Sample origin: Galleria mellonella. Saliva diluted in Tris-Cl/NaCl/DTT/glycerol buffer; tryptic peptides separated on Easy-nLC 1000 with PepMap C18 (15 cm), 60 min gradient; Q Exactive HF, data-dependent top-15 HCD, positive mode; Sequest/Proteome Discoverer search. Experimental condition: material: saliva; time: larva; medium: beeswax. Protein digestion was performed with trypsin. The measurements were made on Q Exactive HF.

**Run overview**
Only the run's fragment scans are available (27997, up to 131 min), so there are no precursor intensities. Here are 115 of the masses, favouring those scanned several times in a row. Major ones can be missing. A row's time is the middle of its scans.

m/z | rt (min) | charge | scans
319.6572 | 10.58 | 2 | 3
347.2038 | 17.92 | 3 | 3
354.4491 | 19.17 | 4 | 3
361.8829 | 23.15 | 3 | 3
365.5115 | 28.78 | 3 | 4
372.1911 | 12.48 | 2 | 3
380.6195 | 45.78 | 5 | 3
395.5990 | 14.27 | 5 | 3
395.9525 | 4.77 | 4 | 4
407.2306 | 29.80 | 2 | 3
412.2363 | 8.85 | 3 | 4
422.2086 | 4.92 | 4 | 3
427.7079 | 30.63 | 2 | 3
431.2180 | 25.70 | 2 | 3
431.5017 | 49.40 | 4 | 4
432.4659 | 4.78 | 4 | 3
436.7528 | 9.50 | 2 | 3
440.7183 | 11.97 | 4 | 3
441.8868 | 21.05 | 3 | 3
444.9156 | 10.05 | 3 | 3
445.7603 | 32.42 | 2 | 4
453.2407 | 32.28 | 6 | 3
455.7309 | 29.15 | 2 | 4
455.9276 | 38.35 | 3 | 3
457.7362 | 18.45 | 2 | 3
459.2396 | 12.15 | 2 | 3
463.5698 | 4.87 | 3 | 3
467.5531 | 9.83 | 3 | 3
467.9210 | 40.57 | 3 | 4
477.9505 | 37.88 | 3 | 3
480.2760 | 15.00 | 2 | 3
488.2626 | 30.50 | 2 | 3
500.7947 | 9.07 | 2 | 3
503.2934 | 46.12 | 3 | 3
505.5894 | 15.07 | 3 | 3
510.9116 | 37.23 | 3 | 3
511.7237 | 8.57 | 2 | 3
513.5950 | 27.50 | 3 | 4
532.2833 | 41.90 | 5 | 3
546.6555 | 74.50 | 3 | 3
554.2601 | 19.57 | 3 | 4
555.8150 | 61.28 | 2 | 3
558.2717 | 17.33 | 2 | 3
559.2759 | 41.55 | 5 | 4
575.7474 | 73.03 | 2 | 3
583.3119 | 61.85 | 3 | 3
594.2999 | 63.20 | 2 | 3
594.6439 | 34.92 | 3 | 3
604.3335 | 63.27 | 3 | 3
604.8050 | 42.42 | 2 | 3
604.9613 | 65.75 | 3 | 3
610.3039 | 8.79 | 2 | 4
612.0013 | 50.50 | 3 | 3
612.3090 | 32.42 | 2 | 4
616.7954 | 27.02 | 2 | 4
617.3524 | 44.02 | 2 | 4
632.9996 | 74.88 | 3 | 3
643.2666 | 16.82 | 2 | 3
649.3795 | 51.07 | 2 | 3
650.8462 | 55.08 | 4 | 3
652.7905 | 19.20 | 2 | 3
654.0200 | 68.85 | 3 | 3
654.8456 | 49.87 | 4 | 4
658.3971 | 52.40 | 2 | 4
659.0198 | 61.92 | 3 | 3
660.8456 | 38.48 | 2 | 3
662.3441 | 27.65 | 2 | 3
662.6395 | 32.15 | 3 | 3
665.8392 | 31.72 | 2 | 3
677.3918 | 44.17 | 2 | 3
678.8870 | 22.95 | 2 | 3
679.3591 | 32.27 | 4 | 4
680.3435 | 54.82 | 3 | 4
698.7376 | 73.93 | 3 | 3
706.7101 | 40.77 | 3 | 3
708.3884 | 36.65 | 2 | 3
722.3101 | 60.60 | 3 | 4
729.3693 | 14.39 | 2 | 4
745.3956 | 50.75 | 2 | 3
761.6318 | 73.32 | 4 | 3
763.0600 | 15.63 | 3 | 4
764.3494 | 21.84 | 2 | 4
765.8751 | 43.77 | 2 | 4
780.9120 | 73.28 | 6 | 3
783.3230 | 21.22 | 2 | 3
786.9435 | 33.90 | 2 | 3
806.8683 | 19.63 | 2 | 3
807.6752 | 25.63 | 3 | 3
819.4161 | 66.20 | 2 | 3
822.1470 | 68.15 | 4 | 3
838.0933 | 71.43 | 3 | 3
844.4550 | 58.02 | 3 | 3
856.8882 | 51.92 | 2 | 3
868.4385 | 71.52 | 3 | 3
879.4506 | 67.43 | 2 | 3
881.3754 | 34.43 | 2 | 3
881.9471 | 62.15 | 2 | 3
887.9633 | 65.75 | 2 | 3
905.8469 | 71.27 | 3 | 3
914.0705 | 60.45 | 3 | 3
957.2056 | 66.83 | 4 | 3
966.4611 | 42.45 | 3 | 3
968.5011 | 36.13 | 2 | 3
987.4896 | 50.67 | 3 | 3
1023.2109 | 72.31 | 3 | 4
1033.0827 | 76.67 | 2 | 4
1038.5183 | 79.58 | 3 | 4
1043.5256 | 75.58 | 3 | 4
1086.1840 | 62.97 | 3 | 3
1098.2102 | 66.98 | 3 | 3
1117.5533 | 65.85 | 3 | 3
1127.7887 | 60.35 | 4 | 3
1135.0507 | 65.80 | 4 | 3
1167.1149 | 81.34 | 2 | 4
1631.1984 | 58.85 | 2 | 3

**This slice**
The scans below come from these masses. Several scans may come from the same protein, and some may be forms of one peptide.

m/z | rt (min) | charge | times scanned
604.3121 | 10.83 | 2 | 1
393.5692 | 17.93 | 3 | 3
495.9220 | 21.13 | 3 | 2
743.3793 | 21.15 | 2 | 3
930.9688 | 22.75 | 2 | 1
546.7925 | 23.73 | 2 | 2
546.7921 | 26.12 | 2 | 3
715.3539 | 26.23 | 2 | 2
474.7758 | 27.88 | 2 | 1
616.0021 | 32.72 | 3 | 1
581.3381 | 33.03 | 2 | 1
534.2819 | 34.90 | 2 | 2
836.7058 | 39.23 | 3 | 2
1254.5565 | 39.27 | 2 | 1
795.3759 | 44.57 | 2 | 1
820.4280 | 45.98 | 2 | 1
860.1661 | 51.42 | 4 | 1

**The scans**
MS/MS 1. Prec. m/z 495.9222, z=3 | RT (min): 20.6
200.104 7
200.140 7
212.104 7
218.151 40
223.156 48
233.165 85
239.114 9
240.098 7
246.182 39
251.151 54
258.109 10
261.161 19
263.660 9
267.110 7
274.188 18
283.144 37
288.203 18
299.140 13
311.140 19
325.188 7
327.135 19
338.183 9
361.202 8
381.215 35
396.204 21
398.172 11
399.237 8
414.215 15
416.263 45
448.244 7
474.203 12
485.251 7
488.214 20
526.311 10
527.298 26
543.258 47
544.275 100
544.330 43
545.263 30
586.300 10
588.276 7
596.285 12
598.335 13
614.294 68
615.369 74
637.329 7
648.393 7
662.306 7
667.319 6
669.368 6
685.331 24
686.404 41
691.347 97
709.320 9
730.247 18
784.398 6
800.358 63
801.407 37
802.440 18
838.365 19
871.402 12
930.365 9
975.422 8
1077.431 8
Top candidate: HIYEAADAAQQLR (confidence 0.99)
Fragment matches: 288.203 [y2 +LR] | 416.263 [y3 +Q] | 686.404 [y6 +AAQ] | 251.151 [b2 +HI] | 414.215 [b3 +Y] | 543.258 [b4 +E] | 614.294 [b5 +A] | 685.331 [b6 +A] | 800.358 [b7 +D] | 871.402 [b8 +A] | 399.237 [y3-17] | 526.311 [y4-18] | 527.298 [y4-17] | 598.335 [y5-17] | 669.368 [y6-17] | 784.398 [y7-17] | 396.204 [b3-18] | 596.285 [b5-18] | 667.319 [b6-18] | 223.156 [a2] | 586.300 [a5] | 200.104 [int. AQ] | 258.109 [int. AAD]

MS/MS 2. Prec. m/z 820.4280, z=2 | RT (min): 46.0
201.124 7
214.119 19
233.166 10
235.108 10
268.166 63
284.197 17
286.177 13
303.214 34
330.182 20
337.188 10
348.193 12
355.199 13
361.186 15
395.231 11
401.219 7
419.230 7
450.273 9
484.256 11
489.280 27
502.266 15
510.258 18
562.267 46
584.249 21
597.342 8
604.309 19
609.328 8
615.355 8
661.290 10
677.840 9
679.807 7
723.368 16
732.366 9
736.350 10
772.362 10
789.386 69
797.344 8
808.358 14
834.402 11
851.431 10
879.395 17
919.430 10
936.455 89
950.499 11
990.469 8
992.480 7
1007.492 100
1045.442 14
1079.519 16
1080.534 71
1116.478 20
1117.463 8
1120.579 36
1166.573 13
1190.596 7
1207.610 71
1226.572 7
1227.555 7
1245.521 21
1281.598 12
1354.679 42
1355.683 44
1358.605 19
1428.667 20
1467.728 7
Top candidate: ATIFSLAFGQDADRK (confidence 0.99)
Fragment matches: 303.214 [y2 +RK] | 489.280 [y4 +AD] | 604.309 [y5 +D] | 732.366 [y6 +Q] | 789.386 [y7 +G] | 936.455 [y8 +F] | 1007.492 [y9 +A] | 1120.579 [y10 +L] | 1207.610 [y11 +S] | 1354.679 [y12 +F] | 677.840 [y12^2+] | 286.177 [b3 +ATI] | 401.219 [y3-17] | 772.362 [y7-17] | 919.430 [y8-17] | 990.469 [y9-17] | 268.166 [b3-18] | 502.266 [b5-18] | 615.355 [b6-18] | 201.124 [int. SL] | 235.108 [int. FS] | 330.182 [int. IFS-18] | 348.193 [int. IFS] | 419.230 [int. FSLA] | 1355.683 [y12 isotope]
Further peaks fit a co-eluting peptide: NVFDSEVQNVDFTK [z=2] - 214.119 [b2] | 361.186 [b3] | 395.231 [y3] | 510.258 [y4] | 609.328 [y5] | 723.368 [y6] | 851.431 [y7] | 950.499 [y8] | 1166.573 [y10] | 1281.598 [y11] | 1428.667 [y12]

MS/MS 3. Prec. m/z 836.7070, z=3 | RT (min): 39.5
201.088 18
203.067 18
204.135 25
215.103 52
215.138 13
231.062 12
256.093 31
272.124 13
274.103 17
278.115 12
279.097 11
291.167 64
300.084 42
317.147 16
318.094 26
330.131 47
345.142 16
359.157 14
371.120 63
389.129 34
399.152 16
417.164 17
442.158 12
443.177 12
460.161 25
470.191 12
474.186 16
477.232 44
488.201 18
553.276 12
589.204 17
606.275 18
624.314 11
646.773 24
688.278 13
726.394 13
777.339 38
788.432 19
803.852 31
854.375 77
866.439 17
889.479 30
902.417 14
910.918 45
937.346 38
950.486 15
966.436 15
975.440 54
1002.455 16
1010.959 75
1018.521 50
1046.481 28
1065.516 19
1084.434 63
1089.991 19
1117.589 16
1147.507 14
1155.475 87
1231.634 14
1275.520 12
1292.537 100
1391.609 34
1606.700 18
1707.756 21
Top candidate: VDDSAAEITSQVHAFC(cam)GNEGESGK (confidence 0.99)
Fragment matches: 204.135 [y2 +GK] | 291.167 [y3 +S] | 477.232 [y5 +GE] | 606.275 [y6 +E] | 777.339 [y8 +GN] | 1084.434 [y10 +FC(cam)] | 1155.475 [y11 +A] | 1292.537 [y12 +H] | 646.773 [y12^2+] | 1391.609 [y13 +V] | 1606.700 [y15 +SQ] | 803.852 [y15^2+] | 1707.756 [y16 +T] | 854.375 [y16^2+] | 910.918 [y17^2+ +I] | 975.440 [y18^2+ +E] | 1010.959 [y19^2+ +A] | 1046.481 [y20^2+ +A] | 1089.991 [y21^2+ +S] | 1147.507 [y22^2+ +D] | 215.103 [b2 +VD] | 330.131 [b3 +D] | 417.164 [b4 +S] | 488.201 [b5 +A] | 688.278 [b7 +AE] | 902.417 [b9 +IT] | 1275.520 [y12-17] | 966.436 [y18-18^2+] | 399.152 [b4-18] | 470.191 [b5-18] | 201.088 [int. AE] | 203.067 [int. DS] | 215.138 [int. IT] | 231.062 [int. DD] | 256.093 [int. DSA-18] | 272.124 [int. AAE] | 274.103 [int. DSA] | 300.084 [int. DDS-18] | 317.147 [int. TSQ] | 318.094 [int. DDS] | 345.142 [int. DSAA] | 359.157 [int. SAAE] | 389.129 [int. DDSA]

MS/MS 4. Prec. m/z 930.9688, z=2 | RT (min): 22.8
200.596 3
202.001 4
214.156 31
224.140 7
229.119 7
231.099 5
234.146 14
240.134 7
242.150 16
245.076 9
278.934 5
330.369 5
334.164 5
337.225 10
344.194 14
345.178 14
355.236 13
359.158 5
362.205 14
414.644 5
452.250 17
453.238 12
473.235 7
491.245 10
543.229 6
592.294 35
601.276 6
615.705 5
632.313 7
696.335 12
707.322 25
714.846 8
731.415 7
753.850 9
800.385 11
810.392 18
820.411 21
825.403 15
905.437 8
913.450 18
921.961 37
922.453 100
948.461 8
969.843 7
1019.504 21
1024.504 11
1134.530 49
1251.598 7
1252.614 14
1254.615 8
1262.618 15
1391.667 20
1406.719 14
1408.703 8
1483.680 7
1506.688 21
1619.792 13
Top candidate: QLLDEKDAQLDTEQSK (confidence 0.99)
Fragment matches: 234.146 [y2 +SK] | 362.205 [y3 +Q] | 491.245 [y4 +E] | 592.294 [y5 +T] | 707.322 [y6 +D] | 820.411 [y7 +L] | 948.461 [y8 +Q] | 1019.504 [y9 +A] | 1134.530 [y10 +D] | 1262.618 [y11 +K] | 1391.667 [y12 +E] | 696.335 [y12^2+] | 1506.688 [y13 +D] | 753.850 [y13^2+] | 1619.792 [y14 +L] | 810.392 [y14^2+] | 242.150 [b2 +QL] | 355.236 [b3 +L] | 913.450 [b8] | 344.194 [y3-18] | 345.178 [y3-17] | 473.235 [y4-18] | 224.140 [b2-18] | 337.225 [b3-18] | 452.250 [b4-18] | 453.238 [b4-17] | 825.403 [b7-17] | 1024.504 [b9-17] | 1252.614 [b11-17] | 214.156 [a2] | 921.961 [prec-18^2+] | 922.453 [prec-17^2+] | 229.119 [int. LD] | 231.099 [int. TE] | 245.076 [int. DE] | 359.158 [int. TEQ]

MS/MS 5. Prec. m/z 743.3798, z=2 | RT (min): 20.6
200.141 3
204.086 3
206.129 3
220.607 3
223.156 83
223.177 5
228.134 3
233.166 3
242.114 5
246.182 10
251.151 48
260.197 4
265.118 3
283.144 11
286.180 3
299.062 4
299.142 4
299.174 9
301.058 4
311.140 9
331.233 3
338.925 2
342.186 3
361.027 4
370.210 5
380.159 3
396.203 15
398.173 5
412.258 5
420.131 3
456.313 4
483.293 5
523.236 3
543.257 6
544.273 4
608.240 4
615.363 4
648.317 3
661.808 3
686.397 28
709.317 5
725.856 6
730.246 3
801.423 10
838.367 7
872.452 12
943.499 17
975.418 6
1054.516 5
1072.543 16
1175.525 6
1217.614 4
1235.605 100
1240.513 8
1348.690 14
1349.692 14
Same neutral mass as scan 1, at another charge and at about the same time. Shared peaks include that scan's b2, b4 and y6.
Top candidate: HIYEAADAAQQLR (confidence 0.99)
Fragment matches: 615.363 [y5] | 686.397 [y6 +A] | 801.423 [y7 +D] | 872.452 [y8 +A] | 943.499 [y9 +A] | 1072.543 [y10 +E] | 1235.605 [y11 +Y] | 1348.690 [y12 +I] | 251.151 [b2 +HI] | 543.257 [b4 +YE] | 396.203 [b3-18] | 223.156 [a2] | 370.210 [int. QQL] | 1349.692 [y12 isotope]

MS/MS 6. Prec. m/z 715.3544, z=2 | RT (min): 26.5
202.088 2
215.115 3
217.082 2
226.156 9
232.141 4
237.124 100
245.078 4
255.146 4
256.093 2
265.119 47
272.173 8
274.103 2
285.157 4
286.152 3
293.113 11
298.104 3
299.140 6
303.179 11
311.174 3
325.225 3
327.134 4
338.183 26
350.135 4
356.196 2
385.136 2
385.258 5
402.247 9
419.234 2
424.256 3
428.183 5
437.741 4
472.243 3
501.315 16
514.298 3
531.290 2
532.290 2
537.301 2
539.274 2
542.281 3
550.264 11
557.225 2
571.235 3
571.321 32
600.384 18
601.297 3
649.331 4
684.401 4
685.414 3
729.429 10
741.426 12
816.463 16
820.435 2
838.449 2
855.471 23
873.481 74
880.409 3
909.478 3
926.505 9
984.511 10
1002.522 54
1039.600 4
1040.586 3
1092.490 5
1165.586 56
Top candidate: TYYEGSEVVVAGR (confidence 0.99)
Fragment matches: 232.141 [y2 +GR] | 303.179 [y3 +A] | 402.247 [y4 +V] | 501.315 [y5 +V] | 600.384 [y6 +V] | 729.429 [y7 +E] | 816.463 [y8 +S] | 873.481 [y9 +G] | 1002.522 [y10 +E] | 1165.586 [y11 +Y] | 265.119 [b2 +TY] | 428.183 [b3 +Y] | 557.225 [b4 +E] | 215.115 [y2-17] | 286.152 [y3-17] | 855.471 [y9-18] | 984.511 [y10-18] | 237.124 [a2] | 217.082 [int. SE] | 256.093 [int. EGS-18] | 274.103 [int. EGS] | 293.113 [int. YE] | 299.140 [int. YY-28] | 327.134 [int. YY] | 350.135 [int. YEG]

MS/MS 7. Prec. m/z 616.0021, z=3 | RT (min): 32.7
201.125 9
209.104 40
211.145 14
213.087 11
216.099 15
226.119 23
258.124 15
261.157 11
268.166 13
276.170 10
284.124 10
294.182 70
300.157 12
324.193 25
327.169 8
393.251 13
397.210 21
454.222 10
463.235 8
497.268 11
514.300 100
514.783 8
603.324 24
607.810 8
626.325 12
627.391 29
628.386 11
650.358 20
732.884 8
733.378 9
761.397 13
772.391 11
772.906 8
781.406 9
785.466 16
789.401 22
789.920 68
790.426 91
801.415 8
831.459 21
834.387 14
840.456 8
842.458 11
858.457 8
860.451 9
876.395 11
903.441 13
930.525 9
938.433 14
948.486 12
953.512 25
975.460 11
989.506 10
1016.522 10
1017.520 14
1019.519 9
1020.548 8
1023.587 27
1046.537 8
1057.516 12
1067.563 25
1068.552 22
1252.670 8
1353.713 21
Top candidate: APVPQTK(cam)NYYLPLER (confidence 0.90)
Fragment matches: 514.300 [y4] | 627.391 [y5 +L] | 953.512 [y7 +YY] | 1067.563 [y8 +N] | 1252.670 [y9 +K(cam)] | 1353.713 [y10 +T] | 789.920 [y12^2+ +PQ] | 268.166 [b3 +APV] | 497.268 [y4-17] | 732.884 [y11-17^2+] | 781.406 [y12-17^2+] | 294.182 [int. PVP] | 327.169 [int. PQT] | 626.325 [int. PQTK(cam)N] | 790.426 [y12^2+ isotope]

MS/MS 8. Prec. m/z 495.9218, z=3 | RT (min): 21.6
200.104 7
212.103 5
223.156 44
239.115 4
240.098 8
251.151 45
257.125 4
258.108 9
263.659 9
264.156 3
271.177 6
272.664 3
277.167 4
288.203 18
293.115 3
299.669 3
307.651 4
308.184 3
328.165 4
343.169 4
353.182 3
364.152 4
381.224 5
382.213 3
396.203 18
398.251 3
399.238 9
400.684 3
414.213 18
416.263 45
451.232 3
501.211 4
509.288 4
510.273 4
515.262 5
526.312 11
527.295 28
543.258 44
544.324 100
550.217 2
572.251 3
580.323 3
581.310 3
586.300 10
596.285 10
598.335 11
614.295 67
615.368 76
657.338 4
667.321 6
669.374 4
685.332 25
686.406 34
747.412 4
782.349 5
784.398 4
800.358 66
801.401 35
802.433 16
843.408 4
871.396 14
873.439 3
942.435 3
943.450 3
The same precursor as scan 1. The peaks in common include that scan's b3, b4, b5, b6, b7, b8, y2 and y3.
Top candidate: HIYEAADAAQQLR (confidence 0.99)
Fragment matches: 288.203 [y2 +LR] | 416.263 [y3 +Q] | 544.324 [y4 +Q] | 272.664 [y4^2+] | 308.184 [y5^2+ +A] | 251.151 [b2 +HI] | 414.213 [b3 +Y] | 543.258 [b4 +E] | 614.295 [b5 +A] | 307.651 [b5^2+] | 685.332 [b6 +A] | 343.169 [b6^2+] | 800.358 [b7 +D] | 400.684 [b7^2+] | 871.396 [b8 +A] | 942.435 [b9 +A] | 271.177 [y2-17] | 398.251 [y3-18] | 399.238 [y3-17] | 526.312 [y4-18] | 527.295 [y4-17] | 598.335 [y5-17] | 299.669 [y5-17^2+] | 669.374 [y6-17] | 784.398 [y7-17] | 396.203 [b3-18] | 596.285 [b5-18] | 667.321 [b6-18] | 782.349 [b7-18] | 223.156 [a2] | 515.262 [a4] | 586.300 [a5] | 657.338 [a6] | 200.104 [int. AQ] | 257.125 [int. QQ] | 258.108 [int. AAD] | 293.115 [int. YE] | 328.165 [int. AQQ] | 364.152 [int. YEA]

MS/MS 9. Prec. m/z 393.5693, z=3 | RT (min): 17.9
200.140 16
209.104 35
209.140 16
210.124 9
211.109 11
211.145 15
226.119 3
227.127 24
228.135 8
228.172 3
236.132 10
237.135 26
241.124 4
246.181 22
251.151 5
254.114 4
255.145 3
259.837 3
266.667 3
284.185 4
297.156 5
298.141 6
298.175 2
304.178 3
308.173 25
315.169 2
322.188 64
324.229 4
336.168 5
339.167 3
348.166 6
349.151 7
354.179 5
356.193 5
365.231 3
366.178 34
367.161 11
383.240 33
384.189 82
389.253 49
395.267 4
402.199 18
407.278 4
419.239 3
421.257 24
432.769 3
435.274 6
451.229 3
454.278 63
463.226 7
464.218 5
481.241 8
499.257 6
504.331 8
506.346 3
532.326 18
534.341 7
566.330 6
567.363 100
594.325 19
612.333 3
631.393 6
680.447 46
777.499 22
Top candidate: QVSSPLLAHVK (confidence 0.99)
Fragment matches: 246.181 [y2 +VK] | 383.240 [y3 +H] | 454.278 [y4 +A] | 567.363 [y5 +L] | 284.185 [y5^2+] | 680.447 [y6 +L] | 777.499 [y7 +P] | 389.253 [y7^2+] | 432.769 [y8^2+ +S] | 228.135 [b2 +QV] | 315.169 [b3 +S] | 402.199 [b4 +S] | 499.257 [b5 +P] | 612.333 [b6 +L] | 228.172 [y2-18] | 365.231 [y3-18] | 210.124 [b2-18] | 211.109 [b2-17] | 297.156 [b3-18] | 298.141 [b3-17] | 384.189 [b4-18] | 481.241 [b5-18] | 594.325 [b6-18] | 200.140 [a2] | 209.104 [int. AH] | 209.140 [int. HV-28] | 211.145 [int. PL] | 237.135 [int. HV] | 298.175 [int. SPL] | 308.173 [int. AHV] | 322.188 [int. LAH] | 324.229 [int. PLL] | 395.267 [int. PLLA] | 421.257 [int. LAHV] | 435.274 [int. LLAH] | 532.326 [int. PLLAH] | 631.393 [int. PLLAHV]

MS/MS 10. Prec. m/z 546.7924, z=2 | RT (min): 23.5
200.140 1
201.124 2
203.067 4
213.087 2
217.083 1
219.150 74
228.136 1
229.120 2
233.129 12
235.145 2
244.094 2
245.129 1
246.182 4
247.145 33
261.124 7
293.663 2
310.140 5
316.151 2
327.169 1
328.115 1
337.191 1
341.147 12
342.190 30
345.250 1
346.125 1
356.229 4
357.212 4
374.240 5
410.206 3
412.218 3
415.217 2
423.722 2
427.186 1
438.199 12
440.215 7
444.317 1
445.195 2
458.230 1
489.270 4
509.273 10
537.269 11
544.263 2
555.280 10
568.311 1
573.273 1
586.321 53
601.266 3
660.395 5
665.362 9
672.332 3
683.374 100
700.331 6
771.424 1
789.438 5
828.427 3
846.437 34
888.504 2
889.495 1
Top candidate: FVYPPDQVK (confidence 0.99)
Fragment matches: 246.182 [y2 +VK] | 374.240 [y3 +Q] | 489.270 [y4 +D] | 586.321 [y5 +P] | 293.663 [y5^2+] | 683.374 [y6 +P] | 342.190 [y6^2+] | 846.437 [y7 +Y] | 423.722 [y7^2+] | 247.145 [b2 +FV] | 410.206 [b3 +Y] | 356.229 [y3-18] | 357.212 [y3-17] | 568.311 [y5-18] | 665.362 [y6-18] | 828.427 [y7-18] | 219.150 [a2] | 200.140 [int. QV-28] | 213.087 [int. PD] | 228.136 [int. QV] | 233.129 [int. YP-28] | 244.094 [int. DQ] | 261.124 [int. YP] | 310.140 [int. PPD] | 341.147 [int. PDQ] | 438.199 [int. PPDQ] | 440.215 [int. PDQV] | 537.269 [int. PPDQV]
Further peaks fit a co-eluting peptide: SDVESEVVVK [z=2] - 203.067 [b2] | 345.250 [y3] | 444.317 [y4] | 660.395 [y6] | 789.438 [y7] | 888.504 [y8]

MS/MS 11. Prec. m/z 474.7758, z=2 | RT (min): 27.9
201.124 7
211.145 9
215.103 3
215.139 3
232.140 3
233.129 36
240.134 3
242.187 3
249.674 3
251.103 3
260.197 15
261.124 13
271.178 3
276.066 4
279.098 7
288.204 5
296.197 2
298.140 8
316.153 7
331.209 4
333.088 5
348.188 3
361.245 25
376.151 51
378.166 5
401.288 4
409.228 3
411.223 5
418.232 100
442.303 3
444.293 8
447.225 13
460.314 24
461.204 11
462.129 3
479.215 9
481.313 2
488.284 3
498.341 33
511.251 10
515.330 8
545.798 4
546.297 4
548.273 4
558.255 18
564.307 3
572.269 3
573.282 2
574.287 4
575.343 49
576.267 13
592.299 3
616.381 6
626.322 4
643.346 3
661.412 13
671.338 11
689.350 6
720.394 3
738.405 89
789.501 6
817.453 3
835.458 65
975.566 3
Top candidate: IPYDVTLK (confidence 0.99)
Fragment matches: 260.197 [y2 +LK] | 361.245 [y3 +T] | 460.314 [y4 +V] | 575.343 [y5 +D] | 738.405 [y6 +Y] | 835.458 [y7 +P] | 418.232 [y7^2+] | 211.145 [b2 +IP] | 689.350 [b6] | 242.187 [y2-18] | 442.303 [y4-18] | 720.394 [y6-18] | 817.453 [y7-18] | 409.228 [y7-18^2+] | 671.338 [b6-18] | 201.124 [int. VT] | 215.103 [int. DV] | 215.139 [int. TL] | 233.129 [int. PY-28] | 251.103 [int. YD-28] | 261.124 [int. PY] | 279.098 [int. YD] | 298.140 [int. DVT-18] | 316.153 [int. DVT] | 376.151 [int. PYD] | 378.166 [int. YDV] | 479.215 [int. YDVT] | 576.267 [int. PYDVT]

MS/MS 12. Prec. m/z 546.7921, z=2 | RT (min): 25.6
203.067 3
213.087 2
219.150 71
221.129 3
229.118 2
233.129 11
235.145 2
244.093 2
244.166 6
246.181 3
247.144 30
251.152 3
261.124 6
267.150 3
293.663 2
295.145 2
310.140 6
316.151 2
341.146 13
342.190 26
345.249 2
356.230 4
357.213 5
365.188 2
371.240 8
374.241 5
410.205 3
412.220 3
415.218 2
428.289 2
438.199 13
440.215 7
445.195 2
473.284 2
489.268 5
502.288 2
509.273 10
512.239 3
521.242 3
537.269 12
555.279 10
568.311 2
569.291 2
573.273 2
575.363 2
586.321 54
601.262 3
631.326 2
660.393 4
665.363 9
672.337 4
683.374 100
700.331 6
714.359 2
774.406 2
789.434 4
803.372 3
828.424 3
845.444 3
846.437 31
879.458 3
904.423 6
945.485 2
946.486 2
The same precursor as scan 10, but 2 min later. The peaks in common include scan 10's y2, y3, y4, y5, y5^2+, y6, y6^2+ and y7.
Top candidate: FVYPPDQVK (confidence 0.99)
Fragment matches: 246.181 [y2 +VK] | 374.241 [y3 +Q] | 489.268 [y4 +D] | 586.321 [y5 +P] | 293.663 [y5^2+] | 683.374 [y6 +P] | 342.190 [y6^2+] | 846.437 [y7 +Y] | 247.144 [b2 +FV] | 410.205 [b3 +Y] | 356.230 [y3-18] | 357.213 [y3-17] | 568.311 [y5-18] | 569.291 [y5-17] | 665.363 [y6-18] | 828.424 [y7-18] | 219.150 [a2] | 213.087 [int. PD] | 233.129 [int. YP-28] | 244.093 [int. DQ] | 261.124 [int. YP] | 310.140 [int. PPD] | 341.146 [int. PDQ] | 438.199 [int. PPDQ] | 440.215 [int. PDQV] | 537.269 [int. PPDQV]

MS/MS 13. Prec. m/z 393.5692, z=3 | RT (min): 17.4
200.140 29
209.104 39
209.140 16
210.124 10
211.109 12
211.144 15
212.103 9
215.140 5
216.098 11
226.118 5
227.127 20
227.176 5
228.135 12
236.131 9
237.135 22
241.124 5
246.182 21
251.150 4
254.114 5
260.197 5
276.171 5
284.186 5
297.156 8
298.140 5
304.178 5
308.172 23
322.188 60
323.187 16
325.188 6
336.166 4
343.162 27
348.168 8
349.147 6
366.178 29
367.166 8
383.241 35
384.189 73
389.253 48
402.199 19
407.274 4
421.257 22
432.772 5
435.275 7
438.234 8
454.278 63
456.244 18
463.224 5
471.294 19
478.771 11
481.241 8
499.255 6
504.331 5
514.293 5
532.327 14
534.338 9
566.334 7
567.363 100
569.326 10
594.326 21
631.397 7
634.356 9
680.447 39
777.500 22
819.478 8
Same precursor as scan 9. The peaks in common include scan 9's y3, y4, y5, y5^2+, y6, y7, y7^2+ and y8^2+.
Top candidate: QVSSPLLAHVK (confidence 0.99)
Fragment matches: 246.182 [y2 +VK] | 383.241 [y3 +H] | 454.278 [y4 +A] | 567.363 [y5 +L] | 284.186 [y5^2+] | 680.447 [y6 +L] | 777.500 [y7 +P] | 389.253 [y7^2+] | 432.772 [y8^2+ +S] | 228.135 [b2 +QV] | 402.199 [b4 +SS] | 499.255 [b5 +P] | 210.124 [b2-18] | 211.109 [b2-17] | 297.156 [b3-18] | 298.140 [b3-17] | 384.189 [b4-18] | 481.241 [b5-18] | 594.326 [b6-18] | 200.140 [a2] | 209.104 [int. AH] | 209.140 [int. HV-28] | 211.144 [int. PL] | 227.176 [int. LL] | 237.135 [int. HV] | 308.172 [int. AHV] | 322.188 [int. LAH] | 421.257 [int. LAHV] | 435.275 [int. LLAH] | 532.327 [int. PLLAH] | 631.397 [int. PLLAHV]

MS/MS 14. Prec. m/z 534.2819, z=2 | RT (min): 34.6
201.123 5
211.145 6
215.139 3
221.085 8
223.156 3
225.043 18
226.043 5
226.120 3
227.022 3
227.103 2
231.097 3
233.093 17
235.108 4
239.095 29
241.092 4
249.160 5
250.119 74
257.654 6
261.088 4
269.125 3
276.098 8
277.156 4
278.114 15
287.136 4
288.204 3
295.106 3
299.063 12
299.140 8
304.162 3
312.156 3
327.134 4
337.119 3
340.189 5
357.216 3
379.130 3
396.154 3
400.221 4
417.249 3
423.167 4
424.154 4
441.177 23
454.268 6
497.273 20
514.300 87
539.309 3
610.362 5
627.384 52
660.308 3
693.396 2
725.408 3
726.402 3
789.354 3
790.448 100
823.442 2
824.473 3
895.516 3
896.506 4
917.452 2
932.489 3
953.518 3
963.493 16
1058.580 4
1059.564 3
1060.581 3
Relative to scan 7, the neutral mass is about 778.44 Da lighter. Shared peaks include that scan's y4, y5 and y7.
Top candidate: NYYLPLER (confidence 0.99)
Fragment matches: 304.162 [y2 +ER] | 417.249 [y3 +L] | 514.300 [y4 +P] | 257.654 [y4^2+] | 627.384 [y5 +L] | 790.448 [y6 +Y] | 953.518 [y7 +Y] | 278.114 [b2 +NY] | 441.177 [b3 +Y] | 287.136 [y2-17] | 400.221 [y3-17] | 497.273 [y4-17] | 610.362 [y5-17] | 261.088 [b2-17] | 423.167 [b3-18] | 424.154 [b3-17] | 250.119 [a2] | 211.145 [int. LP] | 249.160 [int. YL-28] | 277.156 [int. YL] | 299.140 [int. YY-28] | 327.134 [int. YY] | 340.189 [int. PLE]

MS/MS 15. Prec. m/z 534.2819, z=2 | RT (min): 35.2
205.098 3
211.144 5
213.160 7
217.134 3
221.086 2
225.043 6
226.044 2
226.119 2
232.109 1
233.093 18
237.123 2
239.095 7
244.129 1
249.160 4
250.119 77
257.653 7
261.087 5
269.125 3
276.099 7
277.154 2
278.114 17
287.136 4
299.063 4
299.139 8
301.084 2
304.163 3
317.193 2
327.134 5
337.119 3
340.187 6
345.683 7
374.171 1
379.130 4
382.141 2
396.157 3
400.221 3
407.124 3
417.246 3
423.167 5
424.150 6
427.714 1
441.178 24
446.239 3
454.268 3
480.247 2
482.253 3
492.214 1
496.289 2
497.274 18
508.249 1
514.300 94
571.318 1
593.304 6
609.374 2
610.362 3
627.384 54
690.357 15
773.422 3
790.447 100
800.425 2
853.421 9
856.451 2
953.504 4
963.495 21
Same precursor as scan 14. Shared peaks include that scan's b3, y2, y3, y4, y4^2+, y5, y6 and y7.
Top candidate: NYYLPLER (confidence 0.99)
Fragment matches: 304.163 [y2 +ER] | 417.246 [y3 +L] | 514.300 [y4 +P] | 257.653 [y4^2+] | 627.384 [y5 +L] | 790.447 [y6 +Y] | 953.504 [y7 +Y] | 278.114 [b2 +NY] | 441.178 [b3 +Y] | 287.136 [y2-17] | 400.221 [y3-17] | 496.289 [y4-18] | 497.274 [y4-17] | 609.374 [y5-18] | 610.362 [y5-17] | 773.422 [y6-17] | 261.087 [b2-17] | 423.167 [b3-18] | 424.150 [b3-17] | 250.119 [a2] | 211.144 [int. LP] | 249.160 [int. YL-28] | 277.154 [int. YL] | 299.139 [int. YY-28] | 327.134 [int. YY] | 340.187 [int. PLE]

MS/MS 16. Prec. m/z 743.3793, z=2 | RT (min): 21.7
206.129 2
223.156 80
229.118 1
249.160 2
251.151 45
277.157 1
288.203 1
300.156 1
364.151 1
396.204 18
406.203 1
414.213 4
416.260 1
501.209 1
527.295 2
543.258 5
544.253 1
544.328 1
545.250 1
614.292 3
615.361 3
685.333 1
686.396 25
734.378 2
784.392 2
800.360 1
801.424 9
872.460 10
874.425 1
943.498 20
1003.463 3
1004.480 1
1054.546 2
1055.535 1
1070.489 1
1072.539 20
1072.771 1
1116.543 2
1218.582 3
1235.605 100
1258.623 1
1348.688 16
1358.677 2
Same neutral mass as scan 8, at another charge and at about the same time. Recurring here: that scan's b2, b3, b4, b5, b6, b7, y2 and y3.
Top candidate: HIYEAADAAQQLR (confidence 0.99)
Fragment matches: 288.203 [y2 +LR] | 416.260 [y3 +Q] | 615.361 [y5 +AQ] | 686.396 [y6 +A] | 801.424 [y7 +D] | 872.460 [y8 +A] | 943.498 [y9 +A] | 1072.539 [y10 +E] | 1235.605 [y11 +Y] | 1348.688 [y12 +I] | 251.151 [b2 +HI] | 414.213 [b3 +Y] | 543.258 [b4 +E] | 614.292 [b5 +A] | 685.333 [b6 +A] | 800.360 [b7 +D] | 1070.489 [b10 +AAQ] | 527.295 [y4-17] | 784.392 [y7-17] | 1218.582 [y11-17] | 396.204 [b3-18] | 223.156 [a2] | 734.378 [prec-18^2+] | 249.160 [int. IY-28] | 277.157 [int. IY] | 364.151 [int. YEA]

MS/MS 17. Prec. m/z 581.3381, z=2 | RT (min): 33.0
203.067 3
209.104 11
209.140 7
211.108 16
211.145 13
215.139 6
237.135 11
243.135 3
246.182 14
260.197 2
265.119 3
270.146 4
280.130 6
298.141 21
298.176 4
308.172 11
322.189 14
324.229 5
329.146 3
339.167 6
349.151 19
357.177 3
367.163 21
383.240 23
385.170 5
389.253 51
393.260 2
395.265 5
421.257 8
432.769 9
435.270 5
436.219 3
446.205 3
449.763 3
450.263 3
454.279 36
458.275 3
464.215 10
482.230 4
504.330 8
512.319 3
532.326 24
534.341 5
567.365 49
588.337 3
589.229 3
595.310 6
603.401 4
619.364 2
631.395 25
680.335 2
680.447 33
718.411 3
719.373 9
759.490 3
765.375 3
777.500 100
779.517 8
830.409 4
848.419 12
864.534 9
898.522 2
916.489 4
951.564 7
Relative to scan 13, this peptide measures about 17.02 Da lighter. Recurring here: that scan's y2, y3, y4, y5, y6, y7, y7^2+ and y8^2+. Moved by the same mass: that scan's b2 to 211.108, b4 to 385.170, b5 to 482.230.
Top candidate: (pyro)-QVSSPLLAHVK (confidence 0.99)
Fragment matches: 246.182 [y2 +VK] | 383.240 [y3 +H] | 454.279 [y4 +A] | 567.365 [y5 +L] | 680.447 [y6 +L] | 777.500 [y7 +P] | 389.253 [y7^2+] | 864.534 [y8 +S] | 432.769 [y8^2+] | 951.564 [y9 +S] | 211.108 [b2 +(pyro)-QV] | 298.141 [b3 +S] | 385.170 [b4 +S] | 482.230 [b5 +P] | 595.310 [b6 +L] | 916.489 [b9 +LAH] | 280.130 [b3-18] | 367.163 [b4-18] | 464.215 [b5-18] | 270.146 [a3] | 357.177 [a4] | 209.104 [int. AH] | 209.140 [int. HV-28] | 211.145 [int. PL] | 237.135 [int. HV] | 298.176 [int. SPL] | 308.172 [int. AHV] | 322.189 [int. LAH] | 324.229 [int. PLL] | 395.265 [int. PLLA] | 421.257 [int. LAHV] | 435.270 [int. LLAH] | 532.326 [int. PLLAH] | 631.395 [int. PLLAHV]

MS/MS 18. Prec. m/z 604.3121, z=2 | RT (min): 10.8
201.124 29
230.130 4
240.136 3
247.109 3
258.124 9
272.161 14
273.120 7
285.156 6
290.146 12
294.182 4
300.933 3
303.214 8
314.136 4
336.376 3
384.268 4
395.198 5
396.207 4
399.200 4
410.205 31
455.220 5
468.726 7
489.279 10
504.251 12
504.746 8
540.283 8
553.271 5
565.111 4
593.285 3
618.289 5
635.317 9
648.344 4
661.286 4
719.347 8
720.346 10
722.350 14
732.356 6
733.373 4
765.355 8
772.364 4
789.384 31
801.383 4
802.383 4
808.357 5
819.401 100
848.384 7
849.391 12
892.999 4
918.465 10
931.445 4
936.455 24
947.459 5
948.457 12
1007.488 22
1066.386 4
Against scan 2, the neutral mass is about 432.23 Da lighter. The peaks in common include that scan's y2, y4, y6, y7, y8 and y9.
Top candidate: SLAFGQDADRK (confidence 0.99)
Fragment matches: 303.214 [y2 +RK] | 489.279 [y4 +AD] | 732.356 [y6 +QD] | 789.384 [y7 +G] | 395.198 [y7^2+] | 936.455 [y8 +F] | 468.726 [y8^2+] | 1007.488 [y9 +A] | 504.251 [y9^2+] | 201.124 [b2 +SL] | 272.161 [b3 +A] | 719.347 [b7] | 772.364 [b8-18]

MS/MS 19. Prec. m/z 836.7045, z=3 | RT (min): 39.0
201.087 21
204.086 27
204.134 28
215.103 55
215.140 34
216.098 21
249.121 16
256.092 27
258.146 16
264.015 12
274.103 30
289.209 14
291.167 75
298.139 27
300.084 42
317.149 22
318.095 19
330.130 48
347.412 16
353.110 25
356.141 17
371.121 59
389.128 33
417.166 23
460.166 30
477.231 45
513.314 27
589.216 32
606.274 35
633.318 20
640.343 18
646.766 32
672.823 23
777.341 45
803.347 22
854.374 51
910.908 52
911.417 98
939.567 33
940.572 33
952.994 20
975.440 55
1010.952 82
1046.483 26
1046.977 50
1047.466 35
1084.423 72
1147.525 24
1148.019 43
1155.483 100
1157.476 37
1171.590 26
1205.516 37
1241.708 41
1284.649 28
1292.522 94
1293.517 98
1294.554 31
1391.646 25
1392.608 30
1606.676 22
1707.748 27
Same precursor as scan 3. Shared peaks include that scan's y15, y16, y16^2+, y17^2+, y18^2+, y19^2+, y20^2+ and y22^2+.
Top candidate: VDDSAAEITSQVHAFC(cam)GNEGESGK (confidence 0.99)
Fragment matches: 204.134 [y2 +GK] | 291.167 [y3 +S] | 477.231 [y5 +GE] | 606.274 [y6 +E] | 777.341 [y8 +GN] | 1084.423 [y10 +FC(cam)] | 1155.483 [y11 +A] | 1292.522 [y12 +H] | 646.766 [y12^2+] | 1606.676 [y15 +SQV] | 1707.748 [y16 +T] | 854.374 [y16^2+] | 910.908 [y17^2+ +I] | 975.440 [y18^2+ +E] | 1010.952 [y19^2+ +A] | 1046.483 [y20^2+ +A] | 1147.525 [y22^2+ +DS] | 215.103 [b2 +VD] | 330.130 [b3 +D] | 417.166 [b4 +S] | 201.087 [int. AE] | 215.140 [int. IT] | 216.098 [int. SQ] | 256.092 [int. DSA-18] | 274.103 [int. DSA] | 300.084 [int. DDS-18] | 317.149 [int. TSQ] | 318.095 [int. DDS] | 389.128 [int. DDSA] | 911.417 [y17^2+ isotope] | 1046.977 [y20^2+ isotope] | 1148.019 [y22^2+ isotope] | 1293.517 [y12 isotope]

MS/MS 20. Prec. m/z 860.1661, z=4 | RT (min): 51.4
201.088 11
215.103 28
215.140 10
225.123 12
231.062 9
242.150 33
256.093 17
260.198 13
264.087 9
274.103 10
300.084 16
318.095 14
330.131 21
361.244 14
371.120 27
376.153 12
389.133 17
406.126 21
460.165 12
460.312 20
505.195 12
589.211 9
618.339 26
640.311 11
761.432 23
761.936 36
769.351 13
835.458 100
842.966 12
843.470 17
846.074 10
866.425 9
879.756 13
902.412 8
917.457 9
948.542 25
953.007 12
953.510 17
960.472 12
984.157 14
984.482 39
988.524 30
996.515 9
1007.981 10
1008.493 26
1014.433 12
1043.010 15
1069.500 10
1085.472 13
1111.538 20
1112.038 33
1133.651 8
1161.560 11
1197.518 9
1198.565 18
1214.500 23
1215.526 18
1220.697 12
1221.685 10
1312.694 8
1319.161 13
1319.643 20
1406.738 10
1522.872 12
Compared with scan 3, the neutral mass is about 929.54 Da heavier. Shared peaks include that scan's b2, b3 and b9. Shifted by that mass, divided by the ion's charge: that scan's y2 to 1133.651 (y10 here), y3 to 1220.697 (y11 here), y5 to 1406.738 (y13 here), y12^2+ to 1111.538 (y20^2+ here), y16^2+ to 1319.161 (y24^2+ here).
Top candidate: VDDSAAEITSQVHAFC(cam)GNEGESGKIPYDVTLK (confidence 0.99)
Fragment matches: 260.198 [y2 +LK] | 361.244 [y3 +T] | 460.312 [y4 +V] | 835.458 [y7 +PYD] | 948.542 [y8 +I] | 1133.651 [y10 +GK] | 1220.697 [y11 +S] | 1406.738 [y13 +GE] | 1043.010 [y19^2+] | 1111.538 [y20^2+ +H] | 846.074 [y23^3+ +SQV] | 1319.161 [y24^2+ +T] | 879.756 [y24^3+] | 917.457 [y25^3+ +I] | 960.472 [y26^3+ +E] | 984.157 [y27^3+ +A] | 215.103 [b2 +VD] | 330.131 [b3 +D] | 902.412 [b9] | 1198.565 [b12-18] | 256.093 [int. DSA-18] | 274.103 [int. DSA] | 300.084 [int. DDS-18] | 318.095 [int. DDS] | 376.153 [int. PYD] | 389.133 [int. DDSA] | 1112.038 [y20^2+ isotope]

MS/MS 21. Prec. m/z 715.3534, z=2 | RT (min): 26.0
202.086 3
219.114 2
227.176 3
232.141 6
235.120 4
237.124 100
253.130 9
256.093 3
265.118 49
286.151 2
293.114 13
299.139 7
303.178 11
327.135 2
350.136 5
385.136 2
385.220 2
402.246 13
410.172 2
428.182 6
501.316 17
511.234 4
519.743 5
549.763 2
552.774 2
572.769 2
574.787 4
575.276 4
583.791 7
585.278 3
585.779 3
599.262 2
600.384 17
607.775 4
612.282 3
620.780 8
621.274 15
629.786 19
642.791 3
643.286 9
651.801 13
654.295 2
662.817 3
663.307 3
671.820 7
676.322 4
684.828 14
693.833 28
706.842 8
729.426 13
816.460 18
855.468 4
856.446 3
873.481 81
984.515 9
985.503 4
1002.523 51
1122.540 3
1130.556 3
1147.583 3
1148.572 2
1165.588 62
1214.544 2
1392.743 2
The same precursor as scan 6. The peaks in common include scan 6's y4, y5, y6, y7, y8, y9, y10 and y11.
Top candidate: TYYEGSEVVVAGR (confidence 0.99)
Fragment matches: 232.141 [y2 +GR] | 303.178 [y3 +A] | 402.246 [y4 +V] | 501.316 [y5 +V] | 600.384 [y6 +V] | 729.426 [y7 +E] | 816.460 [y8 +S] | 873.481 [y9 +G] | 1002.523 [y10 +E] | 1165.588 [y11 +Y] | 265.118 [b2 +TY] | 428.182 [b3 +Y] | 286.151 [y3-17] | 385.220 [y4-17] | 855.468 [y9-18] | 856.446 [y9-17] | 984.515 [y10-18] | 985.503 [y10-17] | 1147.583 [y11-18] | 574.787 [y11-17^2+] | 410.172 [b3-18] | 237.124 [a2] | 706.842 [prec-17^2+] | 293.114 [int. YE] | 299.139 [int. YY-28] | 327.135 [int. YY] | 350.136 [int. YEG]

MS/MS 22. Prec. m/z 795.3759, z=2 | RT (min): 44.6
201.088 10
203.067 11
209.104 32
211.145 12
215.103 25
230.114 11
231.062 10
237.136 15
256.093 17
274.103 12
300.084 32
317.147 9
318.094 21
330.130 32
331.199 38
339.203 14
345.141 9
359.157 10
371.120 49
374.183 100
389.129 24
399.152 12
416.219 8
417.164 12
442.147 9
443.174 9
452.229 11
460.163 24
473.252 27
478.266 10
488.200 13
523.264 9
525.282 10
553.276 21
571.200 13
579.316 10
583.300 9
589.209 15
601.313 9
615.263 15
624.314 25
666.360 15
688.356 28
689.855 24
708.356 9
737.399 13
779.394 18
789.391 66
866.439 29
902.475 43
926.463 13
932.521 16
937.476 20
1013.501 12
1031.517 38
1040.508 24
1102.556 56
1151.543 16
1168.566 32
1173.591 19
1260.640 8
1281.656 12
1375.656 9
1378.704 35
Relative to scan 19, this peptide measures about 918.35 Da lighter. Shared peaks include that scan's b2, b3 and b4. Shifted by that mass: scan 19's y16 to 789.391 (y7 here).
Top candidate: VDDSAAEITSQVHAF (confidence 0.99)
Fragment matches: 374.183 [y3 +HAF] | 473.252 [y4 +V] | 601.313 [y5 +Q] | 789.391 [y7 +TS] | 902.475 [y8 +I] | 1031.517 [y9 +E] | 1102.556 [y10 +A] | 1173.591 [y11 +A] | 1375.656 [y13 +DS] | 215.103 [b2 +VD] | 330.130 [b3 +D] | 417.164 [b4 +S] | 488.200 [b5 +A] | 1013.501 [y9-18] | 399.152 [b4-18] | 230.114 [int. SAA] | 256.093 [int. DSA-18] | 274.103 [int. DSA] | 300.084 [int. DDS-18] | 317.147 [int. TSQ] | 318.094 [int. DDS] | 345.141 [int. DSAA] | 359.157 [int. SAAE] | 389.129 [int. DDSA] | 452.229 [int. SQVH]

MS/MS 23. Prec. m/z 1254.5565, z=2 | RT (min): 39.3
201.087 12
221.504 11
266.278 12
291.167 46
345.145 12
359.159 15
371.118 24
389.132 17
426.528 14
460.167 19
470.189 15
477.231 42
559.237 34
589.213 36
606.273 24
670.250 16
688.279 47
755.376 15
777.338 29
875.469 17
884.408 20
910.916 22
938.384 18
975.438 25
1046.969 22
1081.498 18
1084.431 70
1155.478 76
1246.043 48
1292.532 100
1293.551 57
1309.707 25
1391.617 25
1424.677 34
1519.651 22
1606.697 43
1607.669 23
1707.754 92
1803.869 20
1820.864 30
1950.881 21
Same neutral mass as scan 3, at another charge and at about the same time. Shared peaks include scan 3's y10, y11, y12, y13, y15, y16, y17^2+ and y18^2+.
Top candidate: VDDSAAEITSQVHAFC(cam)GNEGESGK (confidence 0.99)
Fragment matches: 291.167 [y3 +SGK] | 477.231 [y5 +GE] | 606.273 [y6 +E] | 777.338 [y8 +GN] | 1084.431 [y10 +FC(cam)] | 1155.478 [y11 +A] | 1292.532 [y12 +H] | 1391.617 [y13 +V] | 1519.651 [y14 +Q] | 1606.697 [y15 +S] | 1707.754 [y16 +T] | 910.916 [y17^2+ +I] | 975.438 [y18^2+ +E] | 559.237 [b6] | 688.279 [b7 +E] | 1424.677 [b14] | 470.189 [b5-18] | 884.408 [b9-18] | 1246.043 [prec-17^2+] | 201.087 [int. AE] | 359.159 [int. SAAE] | 389.132 [int. DDSA]

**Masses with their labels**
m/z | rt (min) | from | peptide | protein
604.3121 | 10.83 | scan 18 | SLAFGQDADRK | Inter-alpha-trypsin inhibitor heavy chain H4-like isoform X1 (A0A6J3CFW0)
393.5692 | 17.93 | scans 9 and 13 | QVSSPLLAHVK | Inter-alpha-trypsin inhibitor heavy chain H4-like isoform X1 (A0A6J3CFW0)
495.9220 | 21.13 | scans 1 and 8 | HIYEAADAAQQLR | Inter-alpha-trypsin inhibitor heavy chain H4-like isoform X1 (A0A6J3CFW0)
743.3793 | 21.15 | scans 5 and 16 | HIYEAADAAQQLR | Inter-alpha-trypsin inhibitor heavy chain H4-like isoform X1 (A0A6J3CFW0)
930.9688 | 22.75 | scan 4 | QLLDEKDAQLDTEQSK | Inter-alpha-trypsin inhibitor heavy chain H4-like isoform X1 (A0A6J3CFW0)
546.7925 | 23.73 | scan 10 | FVYPPDQVK | Inter-alpha-trypsin inhibitor heavy chain H4-like isoform X1 (A0A6J3CFW0)
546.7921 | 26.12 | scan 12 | FVYPPDQVK | Inter-alpha-trypsin inhibitor heavy chain H4-like isoform X1 (A0A6J3CFW0)
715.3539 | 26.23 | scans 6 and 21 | TYYEGSEVVVAGR | Inter-alpha-trypsin inhibitor heavy chain H4-like isoform X1 (A0A6J3CFW0)
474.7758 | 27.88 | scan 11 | IPYDVTLK | Inter-alpha-trypsin inhibitor heavy chain H4-like isoform X1 (A0A6J3CFW0)
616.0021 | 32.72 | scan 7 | APVPQTK(cam)NYYLPLER | Inter-alpha-trypsin inhibitor heavy chain H4-like isoform X1 (A0A6J3CFW0)
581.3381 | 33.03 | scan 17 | (pyro)-QVSSPLLAHVK | Inter-alpha-trypsin inhibitor heavy chain H4-like isoform X1 (A0A6J3CFW0)
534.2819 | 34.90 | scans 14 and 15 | NYYLPLER | Inter-alpha-trypsin inhibitor heavy chain H4-like isoform X1 (A0A6J3CFW0)
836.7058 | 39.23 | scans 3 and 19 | VDDSAAEITSQVHAFC(cam)GNEGESGK | Inter-alpha-trypsin inhibitor heavy chain H4-like isoform X1 (A0A6J3CFW0)
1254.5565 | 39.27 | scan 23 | VDDSAAEITSQVHAFC(cam)GNEGESGK | Inter-alpha-trypsin inhibitor heavy chain H4-like isoform X1 (A0A6J3CFW0)
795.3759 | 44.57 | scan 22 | VDDSAAEITSQVHAF | Inter-alpha-trypsin inhibitor heavy chain H4-like isoform X1 (A0A6J3CFW0)
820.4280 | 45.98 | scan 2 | ATIFSLAFGQDADRK | Inter-alpha-trypsin inhibitor heavy chain H4-like isoform X1 (A0A6J3CFW0)
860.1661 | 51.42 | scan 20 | VDDSAAEITSQVHAFC(cam)GNEGESGKIPYDVTLK | Inter-alpha-trypsin inhibitor heavy chain H4-like isoform X1 (A0A6J3CFW0)

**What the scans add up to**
- Scans 1, 2, 3, 4, 5, 6, 7, 8, 9, 10, 11, 12, 13, 14, 15, 16, 17, 18, 19, 20, 21, 22 and 23: 13 peptides of Inter-alpha-trypsin inhibitor heavy chain H4-like isoform X1 (LOC113522488, A0A6J3CFW0). These scans cover residues 541-555, 570-582, 587-606, 617-676 and 685-700 of its 995 residues.